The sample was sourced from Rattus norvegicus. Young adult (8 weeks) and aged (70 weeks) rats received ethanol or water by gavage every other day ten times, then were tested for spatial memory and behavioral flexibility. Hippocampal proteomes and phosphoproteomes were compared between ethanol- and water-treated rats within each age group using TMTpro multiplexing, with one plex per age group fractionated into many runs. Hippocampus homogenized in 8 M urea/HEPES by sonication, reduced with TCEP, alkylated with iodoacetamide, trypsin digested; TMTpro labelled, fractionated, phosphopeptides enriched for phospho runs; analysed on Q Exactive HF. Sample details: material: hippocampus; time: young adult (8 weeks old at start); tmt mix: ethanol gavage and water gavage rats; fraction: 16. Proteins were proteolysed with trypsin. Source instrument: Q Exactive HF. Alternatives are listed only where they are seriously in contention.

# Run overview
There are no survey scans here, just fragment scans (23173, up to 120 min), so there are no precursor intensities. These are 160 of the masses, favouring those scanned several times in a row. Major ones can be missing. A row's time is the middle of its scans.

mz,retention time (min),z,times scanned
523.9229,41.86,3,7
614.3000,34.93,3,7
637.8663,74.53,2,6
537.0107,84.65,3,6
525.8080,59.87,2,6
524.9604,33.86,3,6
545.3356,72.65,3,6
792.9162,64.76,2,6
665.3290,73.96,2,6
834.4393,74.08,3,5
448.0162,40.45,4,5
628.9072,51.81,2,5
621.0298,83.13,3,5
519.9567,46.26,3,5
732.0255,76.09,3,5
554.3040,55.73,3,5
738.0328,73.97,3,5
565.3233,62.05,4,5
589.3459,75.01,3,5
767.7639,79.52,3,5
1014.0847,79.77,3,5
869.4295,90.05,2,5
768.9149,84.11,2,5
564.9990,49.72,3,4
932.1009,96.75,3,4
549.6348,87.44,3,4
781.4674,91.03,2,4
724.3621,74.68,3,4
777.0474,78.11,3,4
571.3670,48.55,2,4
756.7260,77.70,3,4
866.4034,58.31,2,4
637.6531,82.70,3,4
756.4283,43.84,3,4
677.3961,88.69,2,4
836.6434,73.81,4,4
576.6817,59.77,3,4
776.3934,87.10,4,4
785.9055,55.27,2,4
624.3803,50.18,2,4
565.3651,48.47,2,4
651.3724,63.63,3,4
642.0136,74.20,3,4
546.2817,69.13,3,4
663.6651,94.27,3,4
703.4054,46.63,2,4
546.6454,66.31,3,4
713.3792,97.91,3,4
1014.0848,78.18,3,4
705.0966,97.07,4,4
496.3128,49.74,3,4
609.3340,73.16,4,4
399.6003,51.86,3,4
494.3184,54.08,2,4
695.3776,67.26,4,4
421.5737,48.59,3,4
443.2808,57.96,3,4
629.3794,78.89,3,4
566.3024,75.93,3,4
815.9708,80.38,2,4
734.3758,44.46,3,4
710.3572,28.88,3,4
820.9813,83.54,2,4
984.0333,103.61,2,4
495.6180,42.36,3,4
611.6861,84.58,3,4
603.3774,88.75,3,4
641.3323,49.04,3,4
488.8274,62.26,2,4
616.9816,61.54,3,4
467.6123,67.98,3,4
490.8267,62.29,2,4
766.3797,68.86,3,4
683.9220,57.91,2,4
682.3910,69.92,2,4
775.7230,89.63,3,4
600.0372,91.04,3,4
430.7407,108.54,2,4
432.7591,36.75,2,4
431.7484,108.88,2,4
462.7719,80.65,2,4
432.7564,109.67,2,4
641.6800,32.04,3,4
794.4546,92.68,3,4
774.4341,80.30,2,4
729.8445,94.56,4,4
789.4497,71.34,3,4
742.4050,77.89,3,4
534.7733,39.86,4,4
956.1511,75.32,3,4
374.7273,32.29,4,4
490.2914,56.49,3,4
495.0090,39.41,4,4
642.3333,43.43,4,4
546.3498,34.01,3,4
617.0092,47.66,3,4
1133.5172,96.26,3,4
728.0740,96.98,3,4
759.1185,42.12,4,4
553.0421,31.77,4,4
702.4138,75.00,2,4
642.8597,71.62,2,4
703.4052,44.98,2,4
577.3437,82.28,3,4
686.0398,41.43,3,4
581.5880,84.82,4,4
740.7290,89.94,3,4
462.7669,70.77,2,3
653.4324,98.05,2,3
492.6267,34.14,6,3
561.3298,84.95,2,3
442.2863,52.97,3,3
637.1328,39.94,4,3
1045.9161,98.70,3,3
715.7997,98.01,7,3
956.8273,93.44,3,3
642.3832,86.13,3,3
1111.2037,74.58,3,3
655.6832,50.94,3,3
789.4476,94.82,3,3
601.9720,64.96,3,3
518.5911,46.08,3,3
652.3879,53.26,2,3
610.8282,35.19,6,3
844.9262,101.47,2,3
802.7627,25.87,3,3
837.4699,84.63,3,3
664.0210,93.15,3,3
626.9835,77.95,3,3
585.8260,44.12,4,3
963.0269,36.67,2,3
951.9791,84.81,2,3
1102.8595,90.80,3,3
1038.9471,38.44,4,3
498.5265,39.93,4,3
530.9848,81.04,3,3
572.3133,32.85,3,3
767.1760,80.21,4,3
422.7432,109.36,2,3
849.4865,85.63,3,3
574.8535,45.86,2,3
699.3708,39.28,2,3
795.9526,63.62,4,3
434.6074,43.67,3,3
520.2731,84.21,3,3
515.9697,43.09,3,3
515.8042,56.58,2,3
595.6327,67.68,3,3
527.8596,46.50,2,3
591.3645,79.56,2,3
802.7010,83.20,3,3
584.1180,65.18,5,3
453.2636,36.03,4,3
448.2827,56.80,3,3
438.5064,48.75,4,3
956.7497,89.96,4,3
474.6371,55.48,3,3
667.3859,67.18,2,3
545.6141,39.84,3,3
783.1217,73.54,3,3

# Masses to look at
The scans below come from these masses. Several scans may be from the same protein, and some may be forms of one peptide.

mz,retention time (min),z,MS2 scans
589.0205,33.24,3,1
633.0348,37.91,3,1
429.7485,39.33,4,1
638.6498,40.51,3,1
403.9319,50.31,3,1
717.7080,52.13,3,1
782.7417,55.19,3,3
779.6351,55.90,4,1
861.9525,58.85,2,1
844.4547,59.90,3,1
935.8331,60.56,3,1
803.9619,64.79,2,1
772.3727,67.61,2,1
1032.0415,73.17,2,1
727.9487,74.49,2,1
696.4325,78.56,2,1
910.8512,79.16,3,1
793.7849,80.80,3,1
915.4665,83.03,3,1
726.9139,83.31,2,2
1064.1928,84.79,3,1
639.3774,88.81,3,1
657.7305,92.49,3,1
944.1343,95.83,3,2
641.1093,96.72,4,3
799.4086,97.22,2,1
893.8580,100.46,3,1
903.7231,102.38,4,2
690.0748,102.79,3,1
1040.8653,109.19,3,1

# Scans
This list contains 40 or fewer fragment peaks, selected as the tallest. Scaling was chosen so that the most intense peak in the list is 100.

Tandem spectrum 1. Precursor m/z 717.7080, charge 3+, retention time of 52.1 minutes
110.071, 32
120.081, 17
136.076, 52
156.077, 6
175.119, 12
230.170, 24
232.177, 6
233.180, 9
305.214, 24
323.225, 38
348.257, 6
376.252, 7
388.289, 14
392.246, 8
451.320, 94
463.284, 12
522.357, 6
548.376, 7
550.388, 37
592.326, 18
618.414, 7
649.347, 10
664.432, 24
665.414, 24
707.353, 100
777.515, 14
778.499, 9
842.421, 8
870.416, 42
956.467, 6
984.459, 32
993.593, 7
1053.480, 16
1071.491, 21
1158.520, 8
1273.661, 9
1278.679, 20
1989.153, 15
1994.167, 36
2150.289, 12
Candidate sequences: {"(tmtpro)-SAEDYNSSNTLN(deam)VK(tmtpro)": "leaning", "(tmtpro)-SAEDYNSSN(deam)TLNVK(tmtpro)": "doubtful"}
Peak annotations, taking the likeliest candidate:
| m/z | ion |
|---|---|
| 707.353 | b4+ |
| 451.320 | y1+ |
| 136.076 | imm. Y |
| 870.416 | b5+ |
| 550.388 | y2+ |
| 984.459 | b6+ |
| 305.214 | whole tag |
| 665.414 | y3+ |
| 1071.491 | b7+ |
| 592.326 | b3+ |
| 1053.480 | b7-H2O+ |
| 463.284 | b2+ |
| 778.499 | y4+ |
| 842.421 | a5+ |
| 1158.520 | b8+ |
| 392.246 | b1+ |
| 993.593 | y6+ |
| 956.467 | a6+ |

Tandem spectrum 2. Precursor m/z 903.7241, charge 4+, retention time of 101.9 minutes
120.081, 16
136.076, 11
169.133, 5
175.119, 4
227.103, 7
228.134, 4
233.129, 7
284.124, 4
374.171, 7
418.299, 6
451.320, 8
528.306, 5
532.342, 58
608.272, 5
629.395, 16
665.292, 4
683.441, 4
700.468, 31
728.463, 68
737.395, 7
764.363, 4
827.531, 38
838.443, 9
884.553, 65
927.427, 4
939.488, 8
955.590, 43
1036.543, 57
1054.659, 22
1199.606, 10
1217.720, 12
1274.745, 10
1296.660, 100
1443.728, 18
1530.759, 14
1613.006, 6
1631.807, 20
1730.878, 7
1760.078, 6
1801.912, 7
Candidate sequences: {"(tmtpro)-LNPVVGAVYGPEFYAVTSFPYPTTGTAVAYR": "confident"}
Peak annotations:
| m/z | ion |
|---|---|
| 1296.660 | y12+ |
| 728.463 | b4+ |
| 884.553 | b6+ |
| 532.342 | b2+ |
| 1036.543 | y10+ |
| 955.590 | b7+ |
| 827.531 | b5+ |
| 700.468 | a4+ |
| 1054.659 | b8+ |
| 1631.807 | y15+ |
| 1443.728 | y13+ |
| 629.395 | b3+ |
| 120.081 | imm. F |
| 1530.759 | y14+ |
| 1217.720 | b9+ |
| 136.076 | imm. Y |
| 1199.606 | y11+ |
| 1274.745 | b10+ |
| 838.443 | y8+ |
| 939.488 | y9+ |
| 1730.878 | y16+ |
| 374.171 | PEF internal |
| 227.103 | PE internal |
| 1801.912 | y17+ |
| 737.395 | y7+ |
| 418.299 | b1+ |
| 608.272 | PEFYA internal |
| 228.134 | VGA internal |
| 284.124 | GPE internal |
| 175.119 | y1+ |

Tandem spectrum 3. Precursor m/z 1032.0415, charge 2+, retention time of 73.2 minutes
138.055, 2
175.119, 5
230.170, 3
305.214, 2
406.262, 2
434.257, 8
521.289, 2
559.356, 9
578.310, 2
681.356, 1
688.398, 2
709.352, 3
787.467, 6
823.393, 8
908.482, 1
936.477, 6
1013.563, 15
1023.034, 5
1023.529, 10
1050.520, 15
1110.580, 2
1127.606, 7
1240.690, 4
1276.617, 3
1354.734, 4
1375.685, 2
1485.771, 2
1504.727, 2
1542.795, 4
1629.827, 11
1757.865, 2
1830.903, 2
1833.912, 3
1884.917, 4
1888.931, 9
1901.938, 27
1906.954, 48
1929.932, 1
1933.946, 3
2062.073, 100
Candidate sequences: {"(tmtpro)-ESGMNLNPEVEGTLIR": "confident"}
Peak annotations:
| m/z | ion |
|---|---|
| 1013.563 | y9+ |
| 1050.520 | b7+ |
| 1629.827 | y15+ |
| 1023.529 | precursor-NH3++ |
| 559.356 | y5+ |
| 434.257 | b1+ |
| 823.393 | b5+ |
| 1127.606 | y10+ |
| 936.477 | b6+ |
| 787.467 | y7+ |
| 175.119 | y1+ |
| 1023.034 | precursor-H2O++ |
| 1542.795 | y14+ |
| 1354.734 | y12+ |
| 1240.690 | y11+ |
| 709.352 | b4+ |
| 1276.617 | b9+ |
| 688.398 | y6+ |
| 521.289 | b2+ |
| 305.214 | whole tag |
| 1110.580 | y10-NH3+ |
| 1757.865 | b14-H2O+ |
| 578.310 | b3+ |
| 1485.771 | y13+ |
| 1375.685 | b10+ |
| 406.262 | a1+ |
| 1504.727 | b11+ |
| 908.482 | a6+ |
| 681.356 | a4+ |

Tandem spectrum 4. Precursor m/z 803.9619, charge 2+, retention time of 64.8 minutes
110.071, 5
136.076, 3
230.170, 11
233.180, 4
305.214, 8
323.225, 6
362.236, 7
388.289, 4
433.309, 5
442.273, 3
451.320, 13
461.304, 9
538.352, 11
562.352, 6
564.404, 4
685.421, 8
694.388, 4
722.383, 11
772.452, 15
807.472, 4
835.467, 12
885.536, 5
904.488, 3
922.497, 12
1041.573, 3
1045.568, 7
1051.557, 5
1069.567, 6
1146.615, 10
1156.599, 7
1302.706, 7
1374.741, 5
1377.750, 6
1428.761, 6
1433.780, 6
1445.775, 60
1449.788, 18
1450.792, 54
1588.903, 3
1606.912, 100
Candidate sequences: {"(tmtpro)-GVTC(cam)LSFSK(tmtpro)": "confident"}
Peak annotations:
| m/z | ion |
|---|---|
| 1606.912 | precursor+ |
| 772.452 | y4+ |
| 451.320 | y1+ |
| 835.467 | b5+ |
| 922.497 | b6+ |
| 722.383 | b4+ |
| 538.352 | y2+ |
| 1146.615 | y7+ |
| 461.304 | b2+ |
| 685.421 | y3+ |
| 305.214 | whole tag |
| 362.236 | b1+ |
| 1156.599 | b8+ |
| 1045.568 | y6+ |
| 562.352 | b3+ |
| 1069.567 | b7+ |
| 885.536 | y5+ |
| 1051.557 | b7-H2O+ |
| 433.309 | a2+ |
| 807.472 | a5+ |
| 694.388 | a4+ |
| 1041.573 | a7+ |
| 904.488 | b6-H2O+ |

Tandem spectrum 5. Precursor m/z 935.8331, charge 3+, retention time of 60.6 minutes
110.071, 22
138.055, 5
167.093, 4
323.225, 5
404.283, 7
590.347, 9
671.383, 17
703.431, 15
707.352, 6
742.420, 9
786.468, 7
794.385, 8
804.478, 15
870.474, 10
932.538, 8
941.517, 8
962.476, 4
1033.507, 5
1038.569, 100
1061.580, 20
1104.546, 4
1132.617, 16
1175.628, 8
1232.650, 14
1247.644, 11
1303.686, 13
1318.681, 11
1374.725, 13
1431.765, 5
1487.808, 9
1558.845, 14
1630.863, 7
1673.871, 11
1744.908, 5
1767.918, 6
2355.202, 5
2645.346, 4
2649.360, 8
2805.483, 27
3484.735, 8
Candidate sequences: {"(tmtpro)-VGELTQEAN(deam)ALAAGHPAQAPAINTR": "confident"}
Peak annotations:
| m/z | ion |
|---|---|
| 1038.569 | y10+ |
| 2805.483 | precursor+ |
| 110.071 | imm. H |
| 1061.580 | b7+ |
| 671.383 | y6+ |
| 1132.617 | b8+ |
| 804.478 | b5+ |
| 703.431 | b4+ |
| 1232.650 | y12+ |
| 1558.845 | y16+ |
| 1374.725 | y14+ |
| 1303.686 | y13+ |
| 1318.681 | b10+ |
| 1673.871 | y17+ |
| 1247.644 | b9+ |
| 870.474 | y8+ |
| 590.347 | b3+ |
| 1487.808 | y15+ |
| 742.420 | y7+ |
| 1175.628 | y11+ |
| 932.538 | b6+ |
| 941.517 | y9+ |
| 1630.863 | b14+ |
| 786.468 | b5-H2O+ |
| 404.283 | b1+ |
| 1767.918 | b15+ |
| 1431.765 | b11+ |
| 1744.908 | y18+ |

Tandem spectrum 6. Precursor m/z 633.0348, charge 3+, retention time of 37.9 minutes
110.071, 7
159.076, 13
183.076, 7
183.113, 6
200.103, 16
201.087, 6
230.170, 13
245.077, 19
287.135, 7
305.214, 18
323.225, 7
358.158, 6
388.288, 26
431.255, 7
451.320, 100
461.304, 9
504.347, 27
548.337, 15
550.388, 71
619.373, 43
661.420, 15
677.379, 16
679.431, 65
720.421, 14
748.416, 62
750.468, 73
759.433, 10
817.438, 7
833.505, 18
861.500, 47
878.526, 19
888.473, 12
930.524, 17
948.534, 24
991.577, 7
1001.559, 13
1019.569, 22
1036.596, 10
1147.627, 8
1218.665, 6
Candidate sequences: {"AK(tmtpro)DELSAQAEVK(tmtpro)": "confident"}
Peak annotations:
| m/z | ion |
|---|---|
| 451.320 | y1+ |
| 750.468 | y4+ |
| 550.388 | y2+ |
| 679.431 | y3+ |
| 748.416 | b4+ |
| 861.500 | b5+ |
| 619.373 | b3+ |
| 504.347 | b2+ |
| 948.534 | b6+ |
| 1019.569 | b7+ |
| 245.077 | DE internal |
| 878.526 | y5+ |
| 833.505 | a5+ |
| 305.214 | whole tag |
| 930.524 | b6-H2O+ |
| 677.379 | K(tmtpro)DE internal |
| 200.103 | AQ internal |
| 548.337 | K(tmtpro)D internal |
| 661.420 | y3-H2O+ |
| 720.421 | a4+ |
| 1001.559 | b7-H2O+ |
| 159.076 | SA internal |
| 1036.596 | y7+ |
| 1147.627 | b8+ |
| 183.076 | AE-H2O internal |
| 431.255 | b5++ |
| 287.135 | SAQ internal |
| 991.577 | a7+ |
| 1218.665 | b9+ |
| 201.087 | AE internal |
| 358.158 | DEL internal |

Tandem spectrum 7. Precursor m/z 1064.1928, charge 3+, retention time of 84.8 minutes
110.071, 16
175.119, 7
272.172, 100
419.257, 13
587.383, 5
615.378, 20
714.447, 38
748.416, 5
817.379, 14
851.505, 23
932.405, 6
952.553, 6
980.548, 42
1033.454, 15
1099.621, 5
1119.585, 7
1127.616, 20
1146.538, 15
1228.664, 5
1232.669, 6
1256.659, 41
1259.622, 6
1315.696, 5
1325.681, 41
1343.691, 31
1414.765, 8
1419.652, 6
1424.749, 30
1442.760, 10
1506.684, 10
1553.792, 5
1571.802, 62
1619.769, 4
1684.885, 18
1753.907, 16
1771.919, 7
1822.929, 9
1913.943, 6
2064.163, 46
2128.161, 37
Candidate sequences: {"(tmtpro)-NPVVHEFESVELSC(cam)IITDSQTNDPR": "confident"}
Peak annotations:
| m/z | ion |
|---|---|
| 272.172 | y2+ |
| 1571.802 | b11+ |
| 980.548 | b6+ |
| 1325.681 | b9-H2O+ |
| 1256.659 | b8+ |
| 714.447 | b4+ |
| 1343.691 | b9+ |
| 1424.749 | b10-H2O+ |
| 851.505 | b5+ |
| 1127.616 | b7+ |
| 615.378 | b3+ |
| 1684.885 | b12+ |
| 1753.907 | b13-H2O+ |
| 110.071 | imm. H |
| 1033.454 | y9+ |
| 1146.538 | y10+ |
| 817.379 | y7+ |
| 419.257 | b1+ |
| 1506.684 | y13+ |
| 1442.760 | b10+ |
| 1414.765 | a10+ |
| 1771.919 | b13+ |
| 175.119 | y1+ |
| 952.553 | a6+ |
| 1419.652 | y12+ |
| 932.405 | y8+ |
| 1913.943 | b14-H2O+ |
| 1259.622 | y11+ |
| 1553.792 | b11-H2O+ |
| 587.383 | a3+ |
| 1099.621 | a7+ |
| 1228.664 | a8+ |
| 1315.696 | a9+ |
| 1619.769 | y14+ |

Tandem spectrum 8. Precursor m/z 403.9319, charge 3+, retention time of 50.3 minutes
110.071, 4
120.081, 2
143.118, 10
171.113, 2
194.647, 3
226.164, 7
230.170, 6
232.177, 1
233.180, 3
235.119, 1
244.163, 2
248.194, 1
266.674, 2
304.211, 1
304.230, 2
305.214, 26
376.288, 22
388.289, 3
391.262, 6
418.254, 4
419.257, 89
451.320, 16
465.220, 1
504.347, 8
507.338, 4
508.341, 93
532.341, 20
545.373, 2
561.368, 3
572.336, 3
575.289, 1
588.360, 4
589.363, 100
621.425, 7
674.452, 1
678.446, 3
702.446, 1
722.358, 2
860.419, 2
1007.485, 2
Candidate sequences: {"(tmtpro)-AVGGLGK(tmtpro)": "fairly confident"}
Peak annotations:
| m/z | ion |
|---|---|
| 589.363 | b4+ |
| 508.341 | y2+ |
| 305.214 | whole tag |
| 532.341 | b3+ |
| 451.320 | y1+ |
| 143.118 | GL-CO internal |
| 504.347 | a3+ |
| 621.425 | y3+ |
| 226.164 | y1++ |
| 678.446 | y4+ |
| 561.368 | a4+ |
| 171.113 | GL internal |
| 674.452 | a5+ |
| 702.446 | b5+ |

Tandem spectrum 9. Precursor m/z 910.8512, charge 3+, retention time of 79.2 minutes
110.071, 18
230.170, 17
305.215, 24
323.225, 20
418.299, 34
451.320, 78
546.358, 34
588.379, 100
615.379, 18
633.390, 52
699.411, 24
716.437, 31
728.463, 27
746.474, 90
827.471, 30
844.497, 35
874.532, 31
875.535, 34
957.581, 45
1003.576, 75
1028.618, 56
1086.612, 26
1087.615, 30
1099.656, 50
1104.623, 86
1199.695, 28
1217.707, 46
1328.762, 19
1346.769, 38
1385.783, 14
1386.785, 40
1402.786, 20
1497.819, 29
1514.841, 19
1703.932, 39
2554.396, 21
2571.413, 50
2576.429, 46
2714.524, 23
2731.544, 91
Candidate sequences: {"(tmtpro)-LQSIQETLQGTQAALQQHK(tmtpro)": "confident"}
Peak annotations:
| m/z | ion |
|---|---|
| 588.379 | y2+ |
| 746.474 | b4+ |
| 1104.623 | b7+ |
| 451.320 | y1+ |
| 1003.576 | b6+ |
| 1028.618 | y6+ |
| 633.390 | b3+ |
| 1099.656 | y7+ |
| 1217.707 | b8+ |
| 957.581 | y5+ |
| 844.497 | y4+ |
| 418.299 | b1+ |
| 546.358 | b2+ |
| 875.535 | b5+ M+1 |
| 874.532 | b5+ |
| 716.437 | y3+ |
| 827.471 | y4-NH3+ |
| 1087.615 | b7-H2O+ M+1 |
| 1199.695 | b8-H2O+ |
| 728.463 | b4-H2O+ |
| 1086.612 | b7-H2O+ |
| 305.215 | whole tag |
| 699.411 | y3-NH3+ |
| 1402.786 | b10+ |
| 1328.762 | y9+ |
| 110.071 | imm. H |
| 615.379 | b3-H2O+ |
| 1385.783 | y10+ |

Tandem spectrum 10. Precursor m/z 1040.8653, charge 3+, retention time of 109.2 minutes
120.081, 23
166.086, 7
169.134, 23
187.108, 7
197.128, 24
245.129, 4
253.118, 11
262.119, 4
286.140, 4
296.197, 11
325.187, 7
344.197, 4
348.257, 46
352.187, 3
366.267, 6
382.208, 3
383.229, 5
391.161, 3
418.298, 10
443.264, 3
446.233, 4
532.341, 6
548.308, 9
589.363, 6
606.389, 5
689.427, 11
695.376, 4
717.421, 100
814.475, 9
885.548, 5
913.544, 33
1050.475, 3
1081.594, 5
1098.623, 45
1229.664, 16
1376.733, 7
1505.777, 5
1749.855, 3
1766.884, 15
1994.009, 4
Candidate sequences: {"(tmtpro)-INGQPVQGMFENFNIDGLFFPVVSF": "confident"}
Peak annotations:
| m/z | ion |
|---|---|
| 717.421 | b4+ |
| 1098.623 | b8+ |
| 913.544 | b6+ |
| 197.128 | PV internal |
| 120.081 | imm. F |
| 169.134 | PV-CO internal |
| 1229.664 | b9+ |
| 1766.884 | b13+ |
| 296.197 | PVV internal |
| 689.427 | a4+ |
| 253.118 | y2+ |
| 418.298 | b1+ |
| 814.475 | b5+ |
| 548.308 | y5+ |
| 166.086 | y1+ |
| 1376.733 | b10+ |
| 325.187 | QPV internal |
| 187.108 | VS internal |
| 532.341 | b2+ |
| 589.363 | b3+ |
| 1505.777 | b11+ |
| 885.548 | a6+ |
| 383.229 | PVVS internal |
| 1081.594 | b8-NH3+ |
| 1994.009 | b15+ |
| 344.197 | FPV internal |
| 286.140 | IDG internal |
| 695.376 | y6+ |
| 245.129 | FP internal |
| 262.119 | NF internal |
| 1749.855 | b13-NH3+ |
| 391.161 | FEN internal |
| 382.208 | GQPV internal |
| 443.264 | FPVV internal |
| 352.187 | y3+ |

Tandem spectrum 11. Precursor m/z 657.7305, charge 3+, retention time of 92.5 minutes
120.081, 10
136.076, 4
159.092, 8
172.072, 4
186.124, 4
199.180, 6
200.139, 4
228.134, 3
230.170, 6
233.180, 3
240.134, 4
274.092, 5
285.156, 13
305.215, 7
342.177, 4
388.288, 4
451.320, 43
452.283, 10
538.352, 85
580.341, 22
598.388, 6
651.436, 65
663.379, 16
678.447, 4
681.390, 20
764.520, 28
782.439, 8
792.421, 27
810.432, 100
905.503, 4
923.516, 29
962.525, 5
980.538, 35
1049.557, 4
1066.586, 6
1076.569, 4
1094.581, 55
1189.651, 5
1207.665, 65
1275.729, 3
Candidate sequences: {"(tmtpro)-FQTELGNLLISK(tmtpro)": "confident"}
Peak annotations:
| m/z | ion |
|---|---|
| 810.432 | b4+ |
| 538.352 | y2+ |
| 1207.665 | b8+ |
| 651.436 | y3+ |
| 1094.581 | b7+ |
| 451.320 | y1+ |
| 980.538 | b6+ |
| 923.516 | b5+ |
| 764.520 | y4+ |
| 792.421 | b4-H2O+ |
| 580.341 | b2+ |
| 681.390 | b3+ |
| 663.379 | b3-H2O+ |
| 285.156 | LGN internal |
| 452.283 | b1+ |
| 120.081 | imm. F |
| 782.439 | a4+ |
| 305.215 | whole tag |
| 1066.586 | a7+ |
| 962.525 | b6-H2O+ |
| 1189.651 | b8-H2O+ |
| 172.072 | GN internal |
| 905.503 | b5-H2O+ |
| 200.139 | NL-CO internal |
| 1076.569 | b7-H2O+ |
| 228.134 | NL internal |

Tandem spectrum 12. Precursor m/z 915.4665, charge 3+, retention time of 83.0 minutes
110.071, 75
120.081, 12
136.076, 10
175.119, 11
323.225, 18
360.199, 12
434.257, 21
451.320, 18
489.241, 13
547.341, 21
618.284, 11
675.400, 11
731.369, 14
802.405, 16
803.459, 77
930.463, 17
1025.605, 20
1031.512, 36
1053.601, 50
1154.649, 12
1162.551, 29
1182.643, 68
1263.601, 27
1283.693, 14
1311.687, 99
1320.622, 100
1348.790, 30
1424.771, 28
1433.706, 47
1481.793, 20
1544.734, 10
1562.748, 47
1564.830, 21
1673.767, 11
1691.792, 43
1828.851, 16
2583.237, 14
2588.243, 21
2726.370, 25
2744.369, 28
Candidate sequences: {"(tmtpro)-EIQQLHEELGTMTQALEEQGR": "confident"}
Peak annotations:
| m/z | ion |
|---|---|
| 1320.622 | y12+ |
| 1311.687 | b8+ |
| 803.459 | b4+ |
| 110.071 | imm. H |
| 1182.643 | b7+ |
| 1053.601 | b6+ |
| 1433.706 | y13+ |
| 1562.748 | y14+ |
| 1691.792 | y15+ |
| 1031.512 | y9+ |
| 1162.551 | y10+ |
| 2744.369 | precursor+ |
| 1424.771 | b9+ |
| 1263.601 | y11+ |
| 547.341 | b2+ |
| 434.257 | b1+ |
| 1564.830 | b11-H2O+ |
| 1481.793 | b10+ |
| 1025.605 | a6+ |
| 930.463 | y8+ |
| 1828.851 | y16+ |
| 802.405 | y7+ |
| 731.369 | y6+ |
| 1283.693 | a8+ |
| 489.241 | y4+ |
| 1154.649 | a7+ |
| 360.199 | y3+ |
| 175.119 | y1+ |
| 1673.767 | y15-H2O+ |
| 675.400 | b3+ |
| 618.284 | y5+ |
| 1544.734 | y14-H2O+ |

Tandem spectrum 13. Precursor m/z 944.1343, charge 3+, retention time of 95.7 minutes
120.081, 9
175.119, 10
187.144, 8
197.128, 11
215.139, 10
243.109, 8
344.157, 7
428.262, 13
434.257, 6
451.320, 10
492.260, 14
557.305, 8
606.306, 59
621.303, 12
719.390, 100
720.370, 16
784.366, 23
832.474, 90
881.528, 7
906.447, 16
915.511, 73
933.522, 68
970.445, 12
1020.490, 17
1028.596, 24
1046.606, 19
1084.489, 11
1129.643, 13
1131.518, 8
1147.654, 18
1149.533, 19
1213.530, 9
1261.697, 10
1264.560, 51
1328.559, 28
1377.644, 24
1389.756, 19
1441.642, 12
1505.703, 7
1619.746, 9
Candidate sequences: {"(tmtpro)-EGDIITLTNQIDENWYEGM(ox)LR": "confident"}
Peak annotations:
| m/z | ion |
|---|---|
| 719.390 | b4+ |
| 832.474 | b5+ |
| 915.511 | b6-H2O+ |
| 933.522 | b6+ |
| 606.306 | b3+ |
| 1264.560 | y10-CH4SO+ |
| 1328.559 | y10+ |
| 1377.644 | y11-CH4SO+ |
| 1028.596 | b7-H2O+ |
| 784.366 | y6+ |
| 1389.756 | b10+ |
| 1149.533 | y9-CH4SO+ |
| 1046.606 | b7+ |
| 1147.654 | b8+ |
| 1020.490 | y8-CH4SO+ |
| 720.370 | y6-CH4SO+ |
| 906.447 | y7-CH4SO+ |
| 492.260 | y4+ |
| 428.262 | y4-CH4SO+ |
| 1129.643 | b8-H2O+ |
| 621.303 | y5+ |
| 1441.642 | y11+ |
| 970.445 | y7+ |
| 197.128 | IT-H2O internal |
| 1084.489 | y8+ |
| 1261.697 | b9+ |
| 215.139 | IT internal |
| 175.119 | y1+ |
| 1213.530 | y9+ |
| 1619.746 | y13-CH4SO+ |
| 187.144 | IT-CO internal |
| 557.305 | y5-CH4SO+ |
| 243.109 | NQ internal |
| 1505.703 | y12-CH4SO+ |
| 344.157 | TNQ internal |
| 434.257 | b1+ |

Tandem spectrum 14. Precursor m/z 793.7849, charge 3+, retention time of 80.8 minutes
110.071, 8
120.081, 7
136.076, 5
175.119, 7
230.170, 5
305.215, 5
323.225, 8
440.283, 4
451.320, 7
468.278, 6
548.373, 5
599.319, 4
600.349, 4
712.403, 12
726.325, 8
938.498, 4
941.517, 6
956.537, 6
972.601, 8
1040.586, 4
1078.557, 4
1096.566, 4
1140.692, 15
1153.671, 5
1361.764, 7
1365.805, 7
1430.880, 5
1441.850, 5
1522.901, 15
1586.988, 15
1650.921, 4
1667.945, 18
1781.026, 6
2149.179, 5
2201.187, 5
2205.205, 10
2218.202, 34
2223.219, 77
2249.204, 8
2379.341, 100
Candidate sequences: {"(tmtpro)-YMLPEASILVTTRPSAIGR": "fairly confident"}
Peak annotations:
| m/z | ion |
|---|---|
| 2379.341 | precursor+ |
| 1667.945 | y16+ |
| 712.403 | b3+ |
| 175.119 | y1+ |
| 956.537 | y18++ |
| 1781.026 | y17+ |
| 468.278 | b1+ |
| 941.517 | y9-NH3+ |
| 1441.850 | y14+ |
| 305.215 | whole tag |
| 136.076 | imm. Y |
| 1153.671 | y11-NH3+ |
| 1040.586 | y10-NH3+ |
| 1650.921 | y16-NH3+ |
| 599.319 | b2+ |
| 1078.557 | b7-H2O+ |
| 440.283 | a1+ |
| 600.349 | y6+ |
| 1096.566 | b7+ |
| 938.498 | b5+ |

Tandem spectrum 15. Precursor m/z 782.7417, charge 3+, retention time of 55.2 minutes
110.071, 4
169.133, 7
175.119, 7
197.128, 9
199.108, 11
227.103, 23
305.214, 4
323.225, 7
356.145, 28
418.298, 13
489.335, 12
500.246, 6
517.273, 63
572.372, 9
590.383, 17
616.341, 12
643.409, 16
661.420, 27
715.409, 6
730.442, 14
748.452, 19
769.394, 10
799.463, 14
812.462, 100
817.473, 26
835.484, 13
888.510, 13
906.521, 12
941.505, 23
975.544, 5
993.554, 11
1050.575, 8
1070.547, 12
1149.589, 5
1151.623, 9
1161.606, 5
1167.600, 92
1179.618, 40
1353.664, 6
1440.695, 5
Candidate sequences: {"(tmtpro)-IATASSASGEPEEPVVPSASR": "confident"}
Peak annotations:
| m/z | ion |
|---|---|
| 812.462 | y8+ |
| 1167.600 | y11+ |
| 517.273 | y5+ |
| 1179.618 | b10+ |
| 356.145 | EPE internal |
| 661.420 | b4+ |
| 817.473 | b6-H2O+ |
| 227.103 | EP internal |
| 941.505 | y9+ |
| 748.452 | b5+ |
| 590.383 | b3+ |
| 643.409 | b4-H2O+ |
| 730.442 | b5-H2O+ |
| 835.484 | b6+ |
| 418.298 | b1+ |
| 888.510 | b7-H2O+ |
| 906.521 | b7+ |
| 489.335 | b2+ |
| 1070.547 | y10+ |
| 616.341 | y6+ |
| 199.108 | EP-CO internal |
| 993.554 | b8+ |
| 572.372 | b3-H2O+ |
| 1151.623 | a10+ |
| 197.128 | PV internal |
| 1050.575 | b9+ |
| 175.119 | y1+ |
| 169.133 | PV-CO internal |
| 500.246 | y5-NH3+ |
| 1353.664 | y13+ |
| 715.409 | y7+ |
| 1149.589 | y11-H2O+ |
| 975.544 | b8-H2O+ |
| 1440.695 | y14+ |
| 1161.606 | b10-H2O+ |
| 305.214 | whole tag |

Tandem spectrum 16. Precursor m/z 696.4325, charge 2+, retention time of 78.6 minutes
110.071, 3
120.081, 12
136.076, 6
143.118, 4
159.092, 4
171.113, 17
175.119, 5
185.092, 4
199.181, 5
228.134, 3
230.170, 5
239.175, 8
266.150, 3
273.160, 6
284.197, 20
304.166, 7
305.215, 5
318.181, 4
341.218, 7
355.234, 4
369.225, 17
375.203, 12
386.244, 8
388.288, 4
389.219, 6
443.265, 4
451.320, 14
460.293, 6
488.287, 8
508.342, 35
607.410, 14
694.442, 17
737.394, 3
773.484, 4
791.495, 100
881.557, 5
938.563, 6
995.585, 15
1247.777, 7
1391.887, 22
Candidate sequences: {"VALIGFPSVGK(tmtpro)": "confident"}
Peak annotations:
| m/z | ion |
|---|---|
| 791.495 | y5+ |
| 508.342 | y2+ |
| 284.197 | b3+ |
| 694.442 | y4+ |
| 171.113 | b2+ |
| 995.585 | y7+ |
| 451.320 | y1+ |
| 607.410 | y3+ |
| 120.081 | imm. F |
| 938.563 | y6+ |
| 305.215 | whole tag |
| 185.092 | PS internal |
| 318.181 | IGF internal |
| 143.118 | a2+ |
| 355.234 | ALIG internal |
| 773.484 | y5-H2O+ |

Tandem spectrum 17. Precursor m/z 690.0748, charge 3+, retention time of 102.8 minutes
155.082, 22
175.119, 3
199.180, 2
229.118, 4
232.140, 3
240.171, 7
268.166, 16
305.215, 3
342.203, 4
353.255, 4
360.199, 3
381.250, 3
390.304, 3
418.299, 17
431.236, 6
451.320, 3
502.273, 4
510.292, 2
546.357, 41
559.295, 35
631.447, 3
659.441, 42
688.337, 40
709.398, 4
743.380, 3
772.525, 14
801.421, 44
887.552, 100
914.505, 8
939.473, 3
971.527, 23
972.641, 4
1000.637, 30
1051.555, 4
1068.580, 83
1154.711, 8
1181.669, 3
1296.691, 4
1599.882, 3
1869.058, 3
Candidate sequences: {"(tmtpro)-IQLLDLPGIIEGAAQGR": "confident"}
Peak annotations:
| m/z | ion |
|---|---|
| 887.552 | b5+ |
| 1068.580 | y11+ |
| 801.421 | y8+ |
| 659.441 | b3+ |
| 546.357 | b2+ |
| 688.337 | y7+ |
| 559.295 | y6+ |
| 1000.637 | b6+ |
| 971.527 | y10+ |
| 155.082 | PG internal |
| 418.299 | b1+ |
| 268.166 | LPG internal |
| 772.525 | b4+ |
| 914.505 | y9+ |
| 1154.711 | b8+ |
| 431.236 | y4+ |
| 342.203 | LLD internal |
| 1296.691 | y13+ |
| 502.273 | y5+ |
| 229.118 | LD internal |
| 972.641 | a6+ |
| 1051.555 | y11-NH3+ |
| 175.119 | y1+ |
| 232.140 | y2+ |
| 390.304 | a1+ |
| 381.250 | LPGI internal |
| 1181.669 | y12+ |
| 631.447 | a3+ |
| 305.215 | whole tag |
| 360.199 | y3+ |
| 510.292 | PGIIE internal |

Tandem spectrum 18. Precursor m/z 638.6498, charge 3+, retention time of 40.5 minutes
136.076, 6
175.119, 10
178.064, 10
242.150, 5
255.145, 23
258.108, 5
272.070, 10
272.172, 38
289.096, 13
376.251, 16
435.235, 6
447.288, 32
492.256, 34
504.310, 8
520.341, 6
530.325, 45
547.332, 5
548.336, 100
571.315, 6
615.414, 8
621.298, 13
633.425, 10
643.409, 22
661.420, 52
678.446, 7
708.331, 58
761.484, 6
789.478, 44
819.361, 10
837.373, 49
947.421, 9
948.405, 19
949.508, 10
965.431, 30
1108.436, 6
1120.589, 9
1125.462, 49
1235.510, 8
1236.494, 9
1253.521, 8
Candidate sequences: {"(tmtpro)-AATLQC(cam)QESEGYPR": "confident"}
Peak annotations:
| m/z | ion |
|---|---|
| 548.336 | b3+ |
| 708.331 | y6+ |
| 661.420 | b4+ |
| 1125.462 | y9+ |
| 837.373 | y7+ |
| 530.325 | b3-H2O+ |
| 789.478 | b5+ |
| 272.172 | y2+ |
| 492.256 | y4+ |
| 447.288 | b2+ |
| 965.431 | y8+ |
| 255.145 | y2-NH3+ |
| 643.409 | b4-H2O+ |
| 948.405 | y8-NH3+ |
| 376.251 | b1+ |
| 621.298 | y5+ |
| 289.096 | QC(cam) internal |
| 819.361 | y7-H2O+ |
| 175.119 | y1+ |
| 633.425 | a4+ |
| 949.508 | b6+ |
| 1236.494 | y10-NH3+ |
| 947.421 | y8-H2O+ |
| 1253.521 | y10+ |
| 1235.510 | y10-H2O+ |
| 1108.436 | y9-NH3+ |
| 520.341 | a3+ |
| 136.076 | imm. Y |
| 435.235 | y3+ |
| 761.484 | a5+ |
| 242.150 | LQ internal |
| 258.108 | QE internal |

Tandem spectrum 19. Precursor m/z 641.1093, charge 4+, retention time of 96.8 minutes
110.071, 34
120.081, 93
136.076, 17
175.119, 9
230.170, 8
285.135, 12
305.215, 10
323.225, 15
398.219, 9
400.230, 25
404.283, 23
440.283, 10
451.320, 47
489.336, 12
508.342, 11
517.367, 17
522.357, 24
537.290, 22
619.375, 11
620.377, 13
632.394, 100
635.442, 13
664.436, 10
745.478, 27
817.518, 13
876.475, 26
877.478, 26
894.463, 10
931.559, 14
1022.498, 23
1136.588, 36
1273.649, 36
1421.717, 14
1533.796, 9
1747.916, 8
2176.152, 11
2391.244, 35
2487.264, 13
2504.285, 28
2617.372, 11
Candidate sequences: {"(tmtpro)-VLDIANVLFHLEQVEHPQR": "fairly confident"}
Peak annotations:
| m/z | ion |
|---|---|
| 632.394 | b3+ |
| 120.081 | imm. F |
| 110.071 | imm. H |
| 745.478 | b4+ |
| 400.230 | y3+ |
| 404.283 | b1+ |
| 1022.498 | y8+ |
| 537.290 | y4+ |
| 517.367 | b2+ |
| 285.135 | FH internal |
| 305.215 | whole tag |
| 175.119 | y1+ |
| 398.219 | LFH internal |

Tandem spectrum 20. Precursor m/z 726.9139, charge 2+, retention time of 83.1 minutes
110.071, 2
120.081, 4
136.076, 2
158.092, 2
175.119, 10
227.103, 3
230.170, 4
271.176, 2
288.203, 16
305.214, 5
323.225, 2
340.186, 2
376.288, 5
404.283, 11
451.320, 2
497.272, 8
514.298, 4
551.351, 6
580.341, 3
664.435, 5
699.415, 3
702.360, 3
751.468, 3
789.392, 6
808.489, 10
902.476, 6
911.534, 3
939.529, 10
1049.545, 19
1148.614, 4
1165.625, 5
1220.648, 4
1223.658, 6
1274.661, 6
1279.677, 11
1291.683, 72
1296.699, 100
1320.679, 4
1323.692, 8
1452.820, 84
Candidate sequences: {"(tmtpro)-VFLSGMPELR": "confident"}
Peak annotations:
| m/z | ion |
|---|---|
| 1452.820 | precursor+ |
| 1049.545 | y9+ |
| 288.203 | y2+ |
| 404.283 | b1+ |
| 175.119 | y1+ |
| 939.529 | b6+ |
| 808.489 | b5+ |
| 497.272 | y4-NH3+ |
| 551.351 | b2+ |
| 789.392 | y7+ |
| 902.476 | y8+ |
| 376.288 | a1+ |
| 305.214 | whole tag |
| 664.435 | b3+ |
| 1165.625 | b8+ |
| 514.298 | y4+ |
| 120.081 | imm. F |
| 911.534 | a6+ |
| 702.360 | y6+ |
| 751.468 | b4+ |
| 271.176 | y2-NH3+ |
| 340.186 | PEL internal |
| 158.092 | y1-NH3+ |

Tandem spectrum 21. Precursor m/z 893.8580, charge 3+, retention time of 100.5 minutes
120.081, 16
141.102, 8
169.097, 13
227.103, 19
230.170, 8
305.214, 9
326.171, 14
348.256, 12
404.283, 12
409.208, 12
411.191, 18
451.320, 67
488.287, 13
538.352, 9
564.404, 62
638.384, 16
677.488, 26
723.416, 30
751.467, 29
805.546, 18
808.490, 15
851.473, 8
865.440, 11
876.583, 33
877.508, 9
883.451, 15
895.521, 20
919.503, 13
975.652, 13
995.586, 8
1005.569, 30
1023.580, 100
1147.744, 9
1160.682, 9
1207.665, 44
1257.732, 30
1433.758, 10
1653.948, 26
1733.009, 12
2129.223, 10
Candidate sequences: {"(tmtpro)-VSFLGSQPSPEVTAVAQLLK(tmtpro)": "confident"}
Peak annotations:
| m/z | ion |
|---|---|
| 1023.580 | b7+ |
| 451.320 | y1+ |
| 564.404 | y2+ |
| 1207.665 | b9+ |
| 876.583 | y5+ |
| 1005.569 | b7-H2O+ |
| 751.467 | b4+ |
| 677.488 | y3+ |
| 895.521 | b6+ |
| 227.103 | PE internal |
| 805.546 | y4+ |
| 638.384 | b3+ |
| 120.081 | imm. F |
| 808.490 | b5+ |
| 326.171 | PEV internal |
| 975.652 | y6+ |
| 404.283 | b1+ |
| 1433.758 | b11+ |
| 1147.744 | y8+ |
| 877.508 | b6-H2O+ |
| 305.214 | whole tag |
| 995.586 | a7+ |

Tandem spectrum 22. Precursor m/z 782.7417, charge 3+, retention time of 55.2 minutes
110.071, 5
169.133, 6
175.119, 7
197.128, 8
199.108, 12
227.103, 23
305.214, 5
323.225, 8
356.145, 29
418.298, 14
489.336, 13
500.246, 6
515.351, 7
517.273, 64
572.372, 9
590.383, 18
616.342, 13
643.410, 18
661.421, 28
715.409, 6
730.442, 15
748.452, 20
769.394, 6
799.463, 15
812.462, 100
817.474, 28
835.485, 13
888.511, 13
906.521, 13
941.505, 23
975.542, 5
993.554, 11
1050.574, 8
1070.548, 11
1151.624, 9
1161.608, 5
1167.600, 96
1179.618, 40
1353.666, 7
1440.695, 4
Same precursor as scan 15 and at about the same time. The peaks in common include scan 15's y6+, y7+, y8+, y9+, y10+, y11+, y13+ and y14+.
Candidate sequences: {"(tmtpro)-IATASSASGEPEEPVVPSASR": "confident"}
Peak annotations:
| m/z | ion |
|---|---|
| 812.462 | y8+ |
| 1167.600 | y11+ |
| 517.273 | y5+ |
| 1179.618 | b10+ |
| 356.145 | EPE internal |
| 661.421 | b4+ |
| 817.474 | b6-H2O+ |
| 227.103 | EP internal |
| 941.505 | y9+ |
| 748.452 | b5+ |
| 590.383 | b3+ |
| 643.410 | b4-H2O+ |
| 730.442 | b5-H2O+ |
| 418.298 | b1+ |
| 888.511 | b7-H2O+ |
| 906.521 | b7+ |
| 489.336 | b2+ |
| 835.485 | b6+ |
| 616.342 | y6+ |
| 199.108 | EP-CO internal |
| 1070.548 | y10+ |
| 993.554 | b8+ |
| 572.372 | b3-H2O+ |
| 1151.624 | a10+ |
| 197.128 | PV internal |
| 1050.574 | b9+ |
| 175.119 | y1+ |
| 1353.666 | y13+ |
| 169.133 | PV-CO internal |
| 500.246 | y5-NH3+ |
| 715.409 | y7+ |
| 305.214 | whole tag |
| 1161.608 | b10-H2O+ |
| 975.542 | b8-H2O+ |
| 1440.695 | y14+ |

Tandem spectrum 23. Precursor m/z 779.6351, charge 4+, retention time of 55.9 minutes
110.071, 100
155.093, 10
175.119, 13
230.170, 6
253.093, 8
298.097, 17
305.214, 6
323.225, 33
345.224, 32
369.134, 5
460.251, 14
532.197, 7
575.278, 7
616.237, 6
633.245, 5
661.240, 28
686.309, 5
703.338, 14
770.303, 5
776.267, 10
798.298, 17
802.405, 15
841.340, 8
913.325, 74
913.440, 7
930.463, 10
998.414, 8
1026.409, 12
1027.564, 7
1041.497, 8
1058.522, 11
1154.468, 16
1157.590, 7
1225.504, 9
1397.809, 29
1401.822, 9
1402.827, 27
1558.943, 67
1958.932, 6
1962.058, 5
Candidate sequences: {"(tmtpro)-HC(cam)AYEHDIQALSTQVQQVQDDGLR": "fairly confident"}
Peak annotations:
| m/z | ion |
|---|---|
| 110.071 | imm. H |
| 345.224 | y3+ |
| 802.405 | y7+ |
| 460.251 | y4+ |
| 703.338 | y6+ |
| 175.119 | y1+ |
| 1058.522 | y9+ |
| 930.463 | y8+ |
| 1041.497 | y9-NH3+ |
| 1157.590 | y10+ |
| 575.278 | y5+ |
| 913.440 | y8-NH3+ |
| 305.214 | whole tag |
| 1958.932 | b14+ |
| 686.309 | y6-NH3+ |

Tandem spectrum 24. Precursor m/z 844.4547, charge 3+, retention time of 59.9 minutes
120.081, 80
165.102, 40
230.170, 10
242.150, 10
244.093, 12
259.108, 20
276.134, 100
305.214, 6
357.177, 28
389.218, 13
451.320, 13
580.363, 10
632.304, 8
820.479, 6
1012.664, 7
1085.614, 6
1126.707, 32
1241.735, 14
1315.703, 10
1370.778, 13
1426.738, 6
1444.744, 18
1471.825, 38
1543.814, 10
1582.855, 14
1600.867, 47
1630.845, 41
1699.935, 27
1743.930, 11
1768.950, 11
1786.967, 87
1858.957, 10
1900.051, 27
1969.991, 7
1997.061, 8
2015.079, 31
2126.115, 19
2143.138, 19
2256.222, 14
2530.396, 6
Candidate sequences: {"FQIQDISVETEDNK(tmtpro)EK(tmtpro)": "confident"}
Peak annotations:
| m/z | ion |
|---|---|
| 276.134 | b2+ |
| 1786.967 | y10+ |
| 120.081 | imm. F |
| 1600.867 | y8+ |
| 1471.825 | y7+ |
| 1126.707 | y4+ |
| 2015.079 | y12+ |
| 357.177 | IQD internal |
| 1699.935 | y9+ |
| 1900.051 | y11+ |
| 259.108 | b2-NH3+ |
| 2126.115 | y13-NH3+ |
| 2143.138 | y13+ |
| 1241.735 | y5+ |
| 1582.855 | y8-H2O+ |
| 2256.222 | y14+ |
| 451.320 | y1+ |
| 1370.778 | y6+ |
| 389.218 | b3+ |
| 244.093 | QD internal |
| 1768.950 | y10-H2O+ |
| 242.150 | QI internal |
| 580.363 | y2+ |
| 632.304 | b5+ |
| 1997.061 | y12-H2O+ |
| 1012.664 | y3+ |
| 305.214 | whole tag |

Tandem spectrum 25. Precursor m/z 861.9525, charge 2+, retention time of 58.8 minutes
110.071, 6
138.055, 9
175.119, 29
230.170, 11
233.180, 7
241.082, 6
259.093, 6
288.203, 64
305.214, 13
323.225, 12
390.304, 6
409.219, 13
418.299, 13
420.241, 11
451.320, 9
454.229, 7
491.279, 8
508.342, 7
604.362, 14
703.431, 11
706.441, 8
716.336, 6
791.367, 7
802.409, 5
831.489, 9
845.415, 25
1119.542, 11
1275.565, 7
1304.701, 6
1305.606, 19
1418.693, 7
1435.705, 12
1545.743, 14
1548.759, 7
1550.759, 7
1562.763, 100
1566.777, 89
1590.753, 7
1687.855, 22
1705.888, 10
Candidate sequences: {"(tmtpro)-LGEVQTGW(ox)EDLR": "leaning"}
Peak annotations:
| m/z | ion |
|---|---|
| 288.203 | y2+ |
| 175.119 | y1+ |
| 1305.606 | y11+ |
| 604.362 | b3+ |
| 305.214 | whole tag |
| 418.299 | b1+ |
| 1435.705 | b10+ |
| 703.431 | b4+ |
| 1119.542 | y9+ |
| 831.489 | b5+ |
| 791.367 | y6+ |
| 390.304 | a1+ |
| 716.336 | y5-H2O+ |

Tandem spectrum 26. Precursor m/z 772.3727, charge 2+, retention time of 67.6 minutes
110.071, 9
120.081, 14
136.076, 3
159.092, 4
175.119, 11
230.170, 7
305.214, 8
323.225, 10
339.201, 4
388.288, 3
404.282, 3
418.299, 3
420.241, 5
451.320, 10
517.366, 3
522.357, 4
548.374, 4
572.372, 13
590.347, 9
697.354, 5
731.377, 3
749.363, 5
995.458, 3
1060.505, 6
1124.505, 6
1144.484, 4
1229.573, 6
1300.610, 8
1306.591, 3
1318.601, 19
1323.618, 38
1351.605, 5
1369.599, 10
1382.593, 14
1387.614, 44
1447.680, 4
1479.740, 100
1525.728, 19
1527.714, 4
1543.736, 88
Candidate sequences: {"(tmtpro)-DEAEM(ox)SSWLR": "fairly confident"}
Peak annotations:
| m/z | ion |
|---|---|
| 1543.736 | precursor+ |
| 175.119 | y1+ |
| 305.214 | whole tag |
| 1124.505 | y9+ |
| 1060.505 | y9-CH4SO+ |
| 749.363 | b4+ |
| 1351.605 | b9-H2O+ |
| 420.241 | b1+ |
| 159.092 | imm. W |
| 995.458 | y8+ |

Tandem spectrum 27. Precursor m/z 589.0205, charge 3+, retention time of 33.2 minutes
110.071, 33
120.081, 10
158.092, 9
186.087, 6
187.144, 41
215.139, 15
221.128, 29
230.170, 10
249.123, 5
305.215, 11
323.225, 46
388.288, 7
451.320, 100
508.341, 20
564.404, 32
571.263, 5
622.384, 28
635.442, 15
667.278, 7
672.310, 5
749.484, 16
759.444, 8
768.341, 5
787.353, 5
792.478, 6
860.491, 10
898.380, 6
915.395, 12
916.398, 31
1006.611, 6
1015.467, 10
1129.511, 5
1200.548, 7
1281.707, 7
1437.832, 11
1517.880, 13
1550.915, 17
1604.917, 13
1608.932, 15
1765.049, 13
Candidate sequences: {"(tmtpro)-TILSSVTHNGK(tmtpro)": "confident"}
Peak annotations:
| m/z | ion |
|---|---|
| 451.320 | y1+ |
| 110.071 | imm. H |
| 622.384 | y3+ |
| 508.341 | y2+ |
| 1765.049 | precursor+ |
| 305.215 | whole tag |
| 860.491 | y5+ |
| 759.444 | y4+ |
| 1006.611 | b7+ |

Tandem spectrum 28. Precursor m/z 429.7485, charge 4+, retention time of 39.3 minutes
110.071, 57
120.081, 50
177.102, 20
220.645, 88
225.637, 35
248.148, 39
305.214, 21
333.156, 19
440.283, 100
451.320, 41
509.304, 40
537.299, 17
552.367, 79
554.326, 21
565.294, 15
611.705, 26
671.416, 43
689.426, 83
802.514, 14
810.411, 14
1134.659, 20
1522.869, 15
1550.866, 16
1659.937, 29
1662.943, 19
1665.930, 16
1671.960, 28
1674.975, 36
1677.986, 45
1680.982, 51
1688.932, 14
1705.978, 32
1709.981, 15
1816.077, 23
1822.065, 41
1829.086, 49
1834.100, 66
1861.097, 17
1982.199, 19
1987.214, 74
Candidate sequences: {"(tmtpro)-NYGFQIHTK(tmtpro)": "confident"}
Peak annotations:
| m/z | ion |
|---|---|
| 689.426 | y3+ |
| 552.367 | y2+ |
| 110.071 | imm. H |
| 120.081 | imm. F |
| 671.416 | y3-H2O+ |
| 451.320 | y1+ |
| 554.326 | a2+ |
| 305.214 | whole tag |
| 1134.659 | y7+ |
| 333.156 | GFQ internal |
| 565.294 | b2-NH3+ |
| 802.514 | y4+ |

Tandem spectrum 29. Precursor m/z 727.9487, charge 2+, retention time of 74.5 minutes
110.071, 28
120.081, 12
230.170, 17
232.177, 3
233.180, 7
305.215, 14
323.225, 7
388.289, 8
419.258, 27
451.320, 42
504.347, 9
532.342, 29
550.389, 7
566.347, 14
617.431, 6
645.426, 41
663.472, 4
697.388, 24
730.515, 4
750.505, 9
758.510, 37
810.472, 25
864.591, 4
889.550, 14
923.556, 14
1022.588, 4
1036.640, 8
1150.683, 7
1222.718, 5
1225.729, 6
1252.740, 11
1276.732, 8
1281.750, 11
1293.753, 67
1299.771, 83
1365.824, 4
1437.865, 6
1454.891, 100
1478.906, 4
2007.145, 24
Candidate sequences: {"(tmtpro)-NLLLMDK(tmtpro)": "confident"}
Peak annotations:
| m/z | ion |
|---|---|
| 1454.891 | precursor+ |
| 451.320 | y1+ |
| 645.426 | b3+ |
| 758.510 | b4+ |
| 532.342 | b2+ |
| 419.258 | b1+ |
| 810.472 | y4+ |
| 697.388 | y3+ |
| 566.347 | y2+ |
| 923.556 | y5+ |
| 305.215 | whole tag |
| 889.550 | b5+ |
| 504.347 | a2+ |
| 1036.640 | y6+ |
| 617.431 | a3+ |
| 730.515 | a4+ |

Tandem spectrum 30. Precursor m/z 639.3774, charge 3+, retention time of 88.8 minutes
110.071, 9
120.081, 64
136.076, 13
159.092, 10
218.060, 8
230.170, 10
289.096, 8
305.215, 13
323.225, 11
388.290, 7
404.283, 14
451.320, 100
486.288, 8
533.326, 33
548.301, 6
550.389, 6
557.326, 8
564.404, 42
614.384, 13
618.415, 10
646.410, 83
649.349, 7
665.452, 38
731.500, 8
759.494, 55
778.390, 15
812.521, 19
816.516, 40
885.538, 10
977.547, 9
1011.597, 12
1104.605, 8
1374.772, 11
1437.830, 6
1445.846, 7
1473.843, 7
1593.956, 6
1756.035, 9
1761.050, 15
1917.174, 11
Candidate sequences: {"(tmtpro)-VELLGC(cam)QFTLK(tmtpro)": "confident"}
Peak annotations:
| m/z | ion |
|---|---|
| 451.320 | y1+ |
| 646.410 | b3+ |
| 120.081 | imm. F |
| 759.494 | b4+ |
| 564.404 | y2+ |
| 816.516 | b5+ |
| 665.452 | y3+ |
| 533.326 | b2+ |
| 812.521 | y4+ |
| 404.283 | b1+ |
| 305.215 | whole tag |
| 618.415 | a3+ |
| 1104.605 | b7+ |
| 731.500 | a4+ |
| 289.096 | C(cam)Q internal |
| 218.060 | GC(cam) internal |

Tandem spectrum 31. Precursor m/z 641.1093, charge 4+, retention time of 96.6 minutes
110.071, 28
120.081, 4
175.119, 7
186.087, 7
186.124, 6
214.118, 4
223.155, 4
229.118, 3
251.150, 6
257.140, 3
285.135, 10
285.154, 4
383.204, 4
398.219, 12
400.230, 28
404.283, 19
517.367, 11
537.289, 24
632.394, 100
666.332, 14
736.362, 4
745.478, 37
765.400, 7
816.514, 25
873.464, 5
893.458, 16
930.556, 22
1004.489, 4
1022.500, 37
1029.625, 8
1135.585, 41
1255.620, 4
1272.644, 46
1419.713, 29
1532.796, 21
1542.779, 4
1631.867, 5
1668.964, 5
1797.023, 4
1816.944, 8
The same precursor as scan 19 and at about the same time. Shared peaks include scan 19's b1+, b2+, b3+, b4+, y1+, y3+, y4+ and y8+.
Candidate sequences: {"(tmtpro)-VLDIANVLFHLEQVEHPQR": "confident"}
Peak annotations:
| m/z | ion |
|---|---|
| 632.394 | b3+ |
| 1272.644 | y10+ |
| 1135.585 | y9+ |
| 745.478 | b4+ |
| 1022.500 | y8+ |
| 1419.713 | y11+ |
| 400.230 | y3+ |
| 110.071 | imm. H |
| 816.514 | b5+ |
| 537.289 | y4+ |
| 930.556 | b6+ |
| 1532.796 | y12+ |
| 404.283 | b1+ |
| 893.458 | y7+ |
| 666.332 | y5+ |
| 398.219 | LFH internal |
| 517.367 | b2+ |
| 285.135 | FH internal |
| 1029.625 | b7+ |
| 1816.944 | y15+ |
| 765.400 | y6+ |
| 186.087 | AN internal |
| 175.119 | y1+ |
| 251.150 | HL internal |
| 186.124 | NV-CO internal |
| 1631.867 | y13+ |
| 873.464 | y14++ |
| 1668.964 | b12+ |
| 223.155 | HL-CO internal |
| 1797.023 | b13+ |
| 120.081 | imm. F |
| 285.154 | ANV internal |
| 383.204 | y6++ |
| 214.118 | NV internal |
| 1255.620 | y10-NH3+ |
| 1004.489 | y8-H2O+ |
| 257.140 | FH-CO internal |
| 229.118 | LD internal |

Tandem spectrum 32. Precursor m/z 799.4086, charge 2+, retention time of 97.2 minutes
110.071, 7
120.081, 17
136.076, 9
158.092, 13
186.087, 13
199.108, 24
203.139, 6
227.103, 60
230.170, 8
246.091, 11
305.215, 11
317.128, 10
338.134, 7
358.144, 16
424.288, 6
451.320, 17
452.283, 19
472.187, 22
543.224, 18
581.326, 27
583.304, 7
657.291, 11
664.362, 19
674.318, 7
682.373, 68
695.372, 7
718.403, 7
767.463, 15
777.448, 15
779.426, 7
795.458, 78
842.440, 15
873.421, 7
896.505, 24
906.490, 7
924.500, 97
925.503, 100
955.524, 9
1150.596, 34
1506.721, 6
Candidate sequences: {"(tmtpro)-FETLEPEMNAL": "confident"}
Peak annotations:
| m/z | ion |
|---|---|
| 925.503 | b5+ M+1 |
| 924.500 | b5+ |
| 795.458 | b4+ |
| 682.373 | b3+ |
| 227.103 | EP internal |
| 1150.596 | b7+ |
| 581.326 | b2+ |
| 896.505 | a5+ |
| 199.108 | EP-CO internal |
| 472.187 | PEMN internal |
| 452.283 | b1+ |
| 664.362 | b3-H2O+ |
| 543.224 | PEMNA internal |
| 120.081 | imm. F |
| 358.144 | PEM internal |
| 767.463 | a4+ |
| 777.448 | b4-H2O+ |
| 158.092 | NA-CO internal |
| 186.087 | NA internal |
| 305.215 | whole tag |
| 657.291 | y6-NH3+ |
| 246.091 | MN internal |
| 317.128 | MNA internal |
| 674.318 | y6+ |
| 906.490 | b5-H2O+ |
| 424.288 | a1+ |
| 203.139 | y2+ |

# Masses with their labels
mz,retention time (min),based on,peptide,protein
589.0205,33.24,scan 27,(tmtpro)-TILSSVTHNGK(tmtpro),Ryr2 (or a close relative)
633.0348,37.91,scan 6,AK(tmtpro)DELSAQAEVK(tmtpro),Sptbn2
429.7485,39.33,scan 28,(tmtpro)-NYGFQIHTK(tmtpro),Mprip
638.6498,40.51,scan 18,(tmtpro)-AATLQC(cam)QESEGYPR,Jam3
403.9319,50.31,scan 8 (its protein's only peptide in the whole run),(tmtpro)-AVGGLGK(tmtpro),"DCD of Homo sapiens, a contaminant (rests on one peptide)"
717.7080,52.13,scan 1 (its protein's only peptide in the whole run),(tmtpro)-SAEDYNSSNTLN(deam)VK(tmtpro) (site uncertain),Pak1 (rests on one peptide)
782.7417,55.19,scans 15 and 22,(tmtpro)-IATASSASGEPEEPVVPSASR,Sptbn2
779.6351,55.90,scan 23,(tmtpro)-HC(cam)AYEHDIQALSTQVQQVQDDGLR,Sptbn2
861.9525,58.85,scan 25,(tmtpro)-LGEVQTGW(ox)EDLR (uncertain),"Sptbn2, if the peptide is right"
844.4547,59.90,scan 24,FQIQDISVETEDNK(tmtpro)EK(tmtpro),Sptbn2
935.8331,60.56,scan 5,(tmtpro)-VGELTQEAN(deam)ALAAGHPAQAPAINTR,Sptbn2
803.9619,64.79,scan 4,(tmtpro)-GVTC(cam)LSFSK(tmtpro),Smu1
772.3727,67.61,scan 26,(tmtpro)-DEAEM(ox)SSWLR,Sptbn2
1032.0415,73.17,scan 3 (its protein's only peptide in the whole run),(tmtpro)-ESGMNLNPEVEGTLIR,Mrrf (rests on one peptide)
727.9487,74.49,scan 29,(tmtpro)-NLLLMDK(tmtpro),Ryr2
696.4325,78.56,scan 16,VALIGFPSVGK(tmtpro),Drg2
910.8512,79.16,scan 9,(tmtpro)-LQSIQETLQGTQAALQQHK(tmtpro),Mprip
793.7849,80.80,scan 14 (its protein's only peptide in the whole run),(tmtpro)-YMLPEASILVTTRPSAIGR,Nlrx1 (rests on one peptide)
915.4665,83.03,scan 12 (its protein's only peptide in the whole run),(tmtpro)-EIQQLHEELGTMTQALEEQGR,Pml (rests on one peptide)
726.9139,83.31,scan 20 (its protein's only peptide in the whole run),(tmtpro)-VFLSGMPELR,Ap1m1 (or a close relative) (rests on one peptide)
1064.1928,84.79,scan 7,(tmtpro)-NPVVHEFESVELSC(cam)IITDSQTNDPR,Jam3
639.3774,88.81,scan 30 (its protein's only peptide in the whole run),(tmtpro)-VELLGC(cam)QFTLK(tmtpro),Dcbld2 (rests on one peptide)
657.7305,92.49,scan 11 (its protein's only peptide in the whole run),(tmtpro)-FQTELGNLLISK(tmtpro),Gbp2 (rests on one peptide)
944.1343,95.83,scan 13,(tmtpro)-EGDIITLTNQIDENWYEGM(ox)LR,Sh3gl3
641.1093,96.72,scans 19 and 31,(tmtpro)-VLDIANVLFHLEQVEHPQR,Ryr2
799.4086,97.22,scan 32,(tmtpro)-FETLEPEMNAL,Sptbn2
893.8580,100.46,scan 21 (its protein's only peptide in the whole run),(tmtpro)-VSFLGSQPSPEVTAVAQLLK(tmtpro),Commd5 (rests on one peptide)
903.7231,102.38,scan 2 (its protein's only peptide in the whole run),(tmtpro)-LNPVVGAVYGPEFYAVTSFPYPTTGTAVAYR,Rbfox3 (rests on one peptide)
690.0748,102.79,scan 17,(tmtpro)-IQLLDLPGIIEGAAQGR,Drg2
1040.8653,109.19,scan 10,(tmtpro)-INGQPVQGMFENFNIDGLFFPVVSF,Ryr2

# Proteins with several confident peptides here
- Scans 5, 6, 15, 22, 23, 24, 26 and 32: 7 peptides of Spectrin beta chain, non-erythrocytic 2 (Sptbn2, Q9QWN8). These scans cover residues 160-175, 894-904, 1015-1039, 1617-1628, 1842-1865, 2312-2321 and 2327-2347 of its 2388 residues. Scan 25 may belong here too.
- Scans 7 and 18: 2 peptides of Junctional adhesion molecule C (Jam3, Q68FQ2). These scans cover residues 40-64 and 155-168 of its 310 residues.
- Scans 9 and 28: 2 peptides of Myosin phosphatase Rho interacting protein (Mprip, A0A0G2JUR5). These scans cover residues 571-579 and 1688-1706 of its 2428 residues.
- Scans 10, 19, 27, 29 and 31: 4 peptides of Ryanodine receptor 2 (Ryr2, B0LPN4). These scans cover residues 306-312, 763-787, 3543-3561 and 4743-4753 of its 4955 residues. 1 of the peptides could also come from a close relative.
- Scans 16 and 17: 2 peptides of Developmentally-regulated GTP-binding protein 2 (Drg2, A6HF46). These scans cover residues 65-75 and 111-127 of its 364 residues.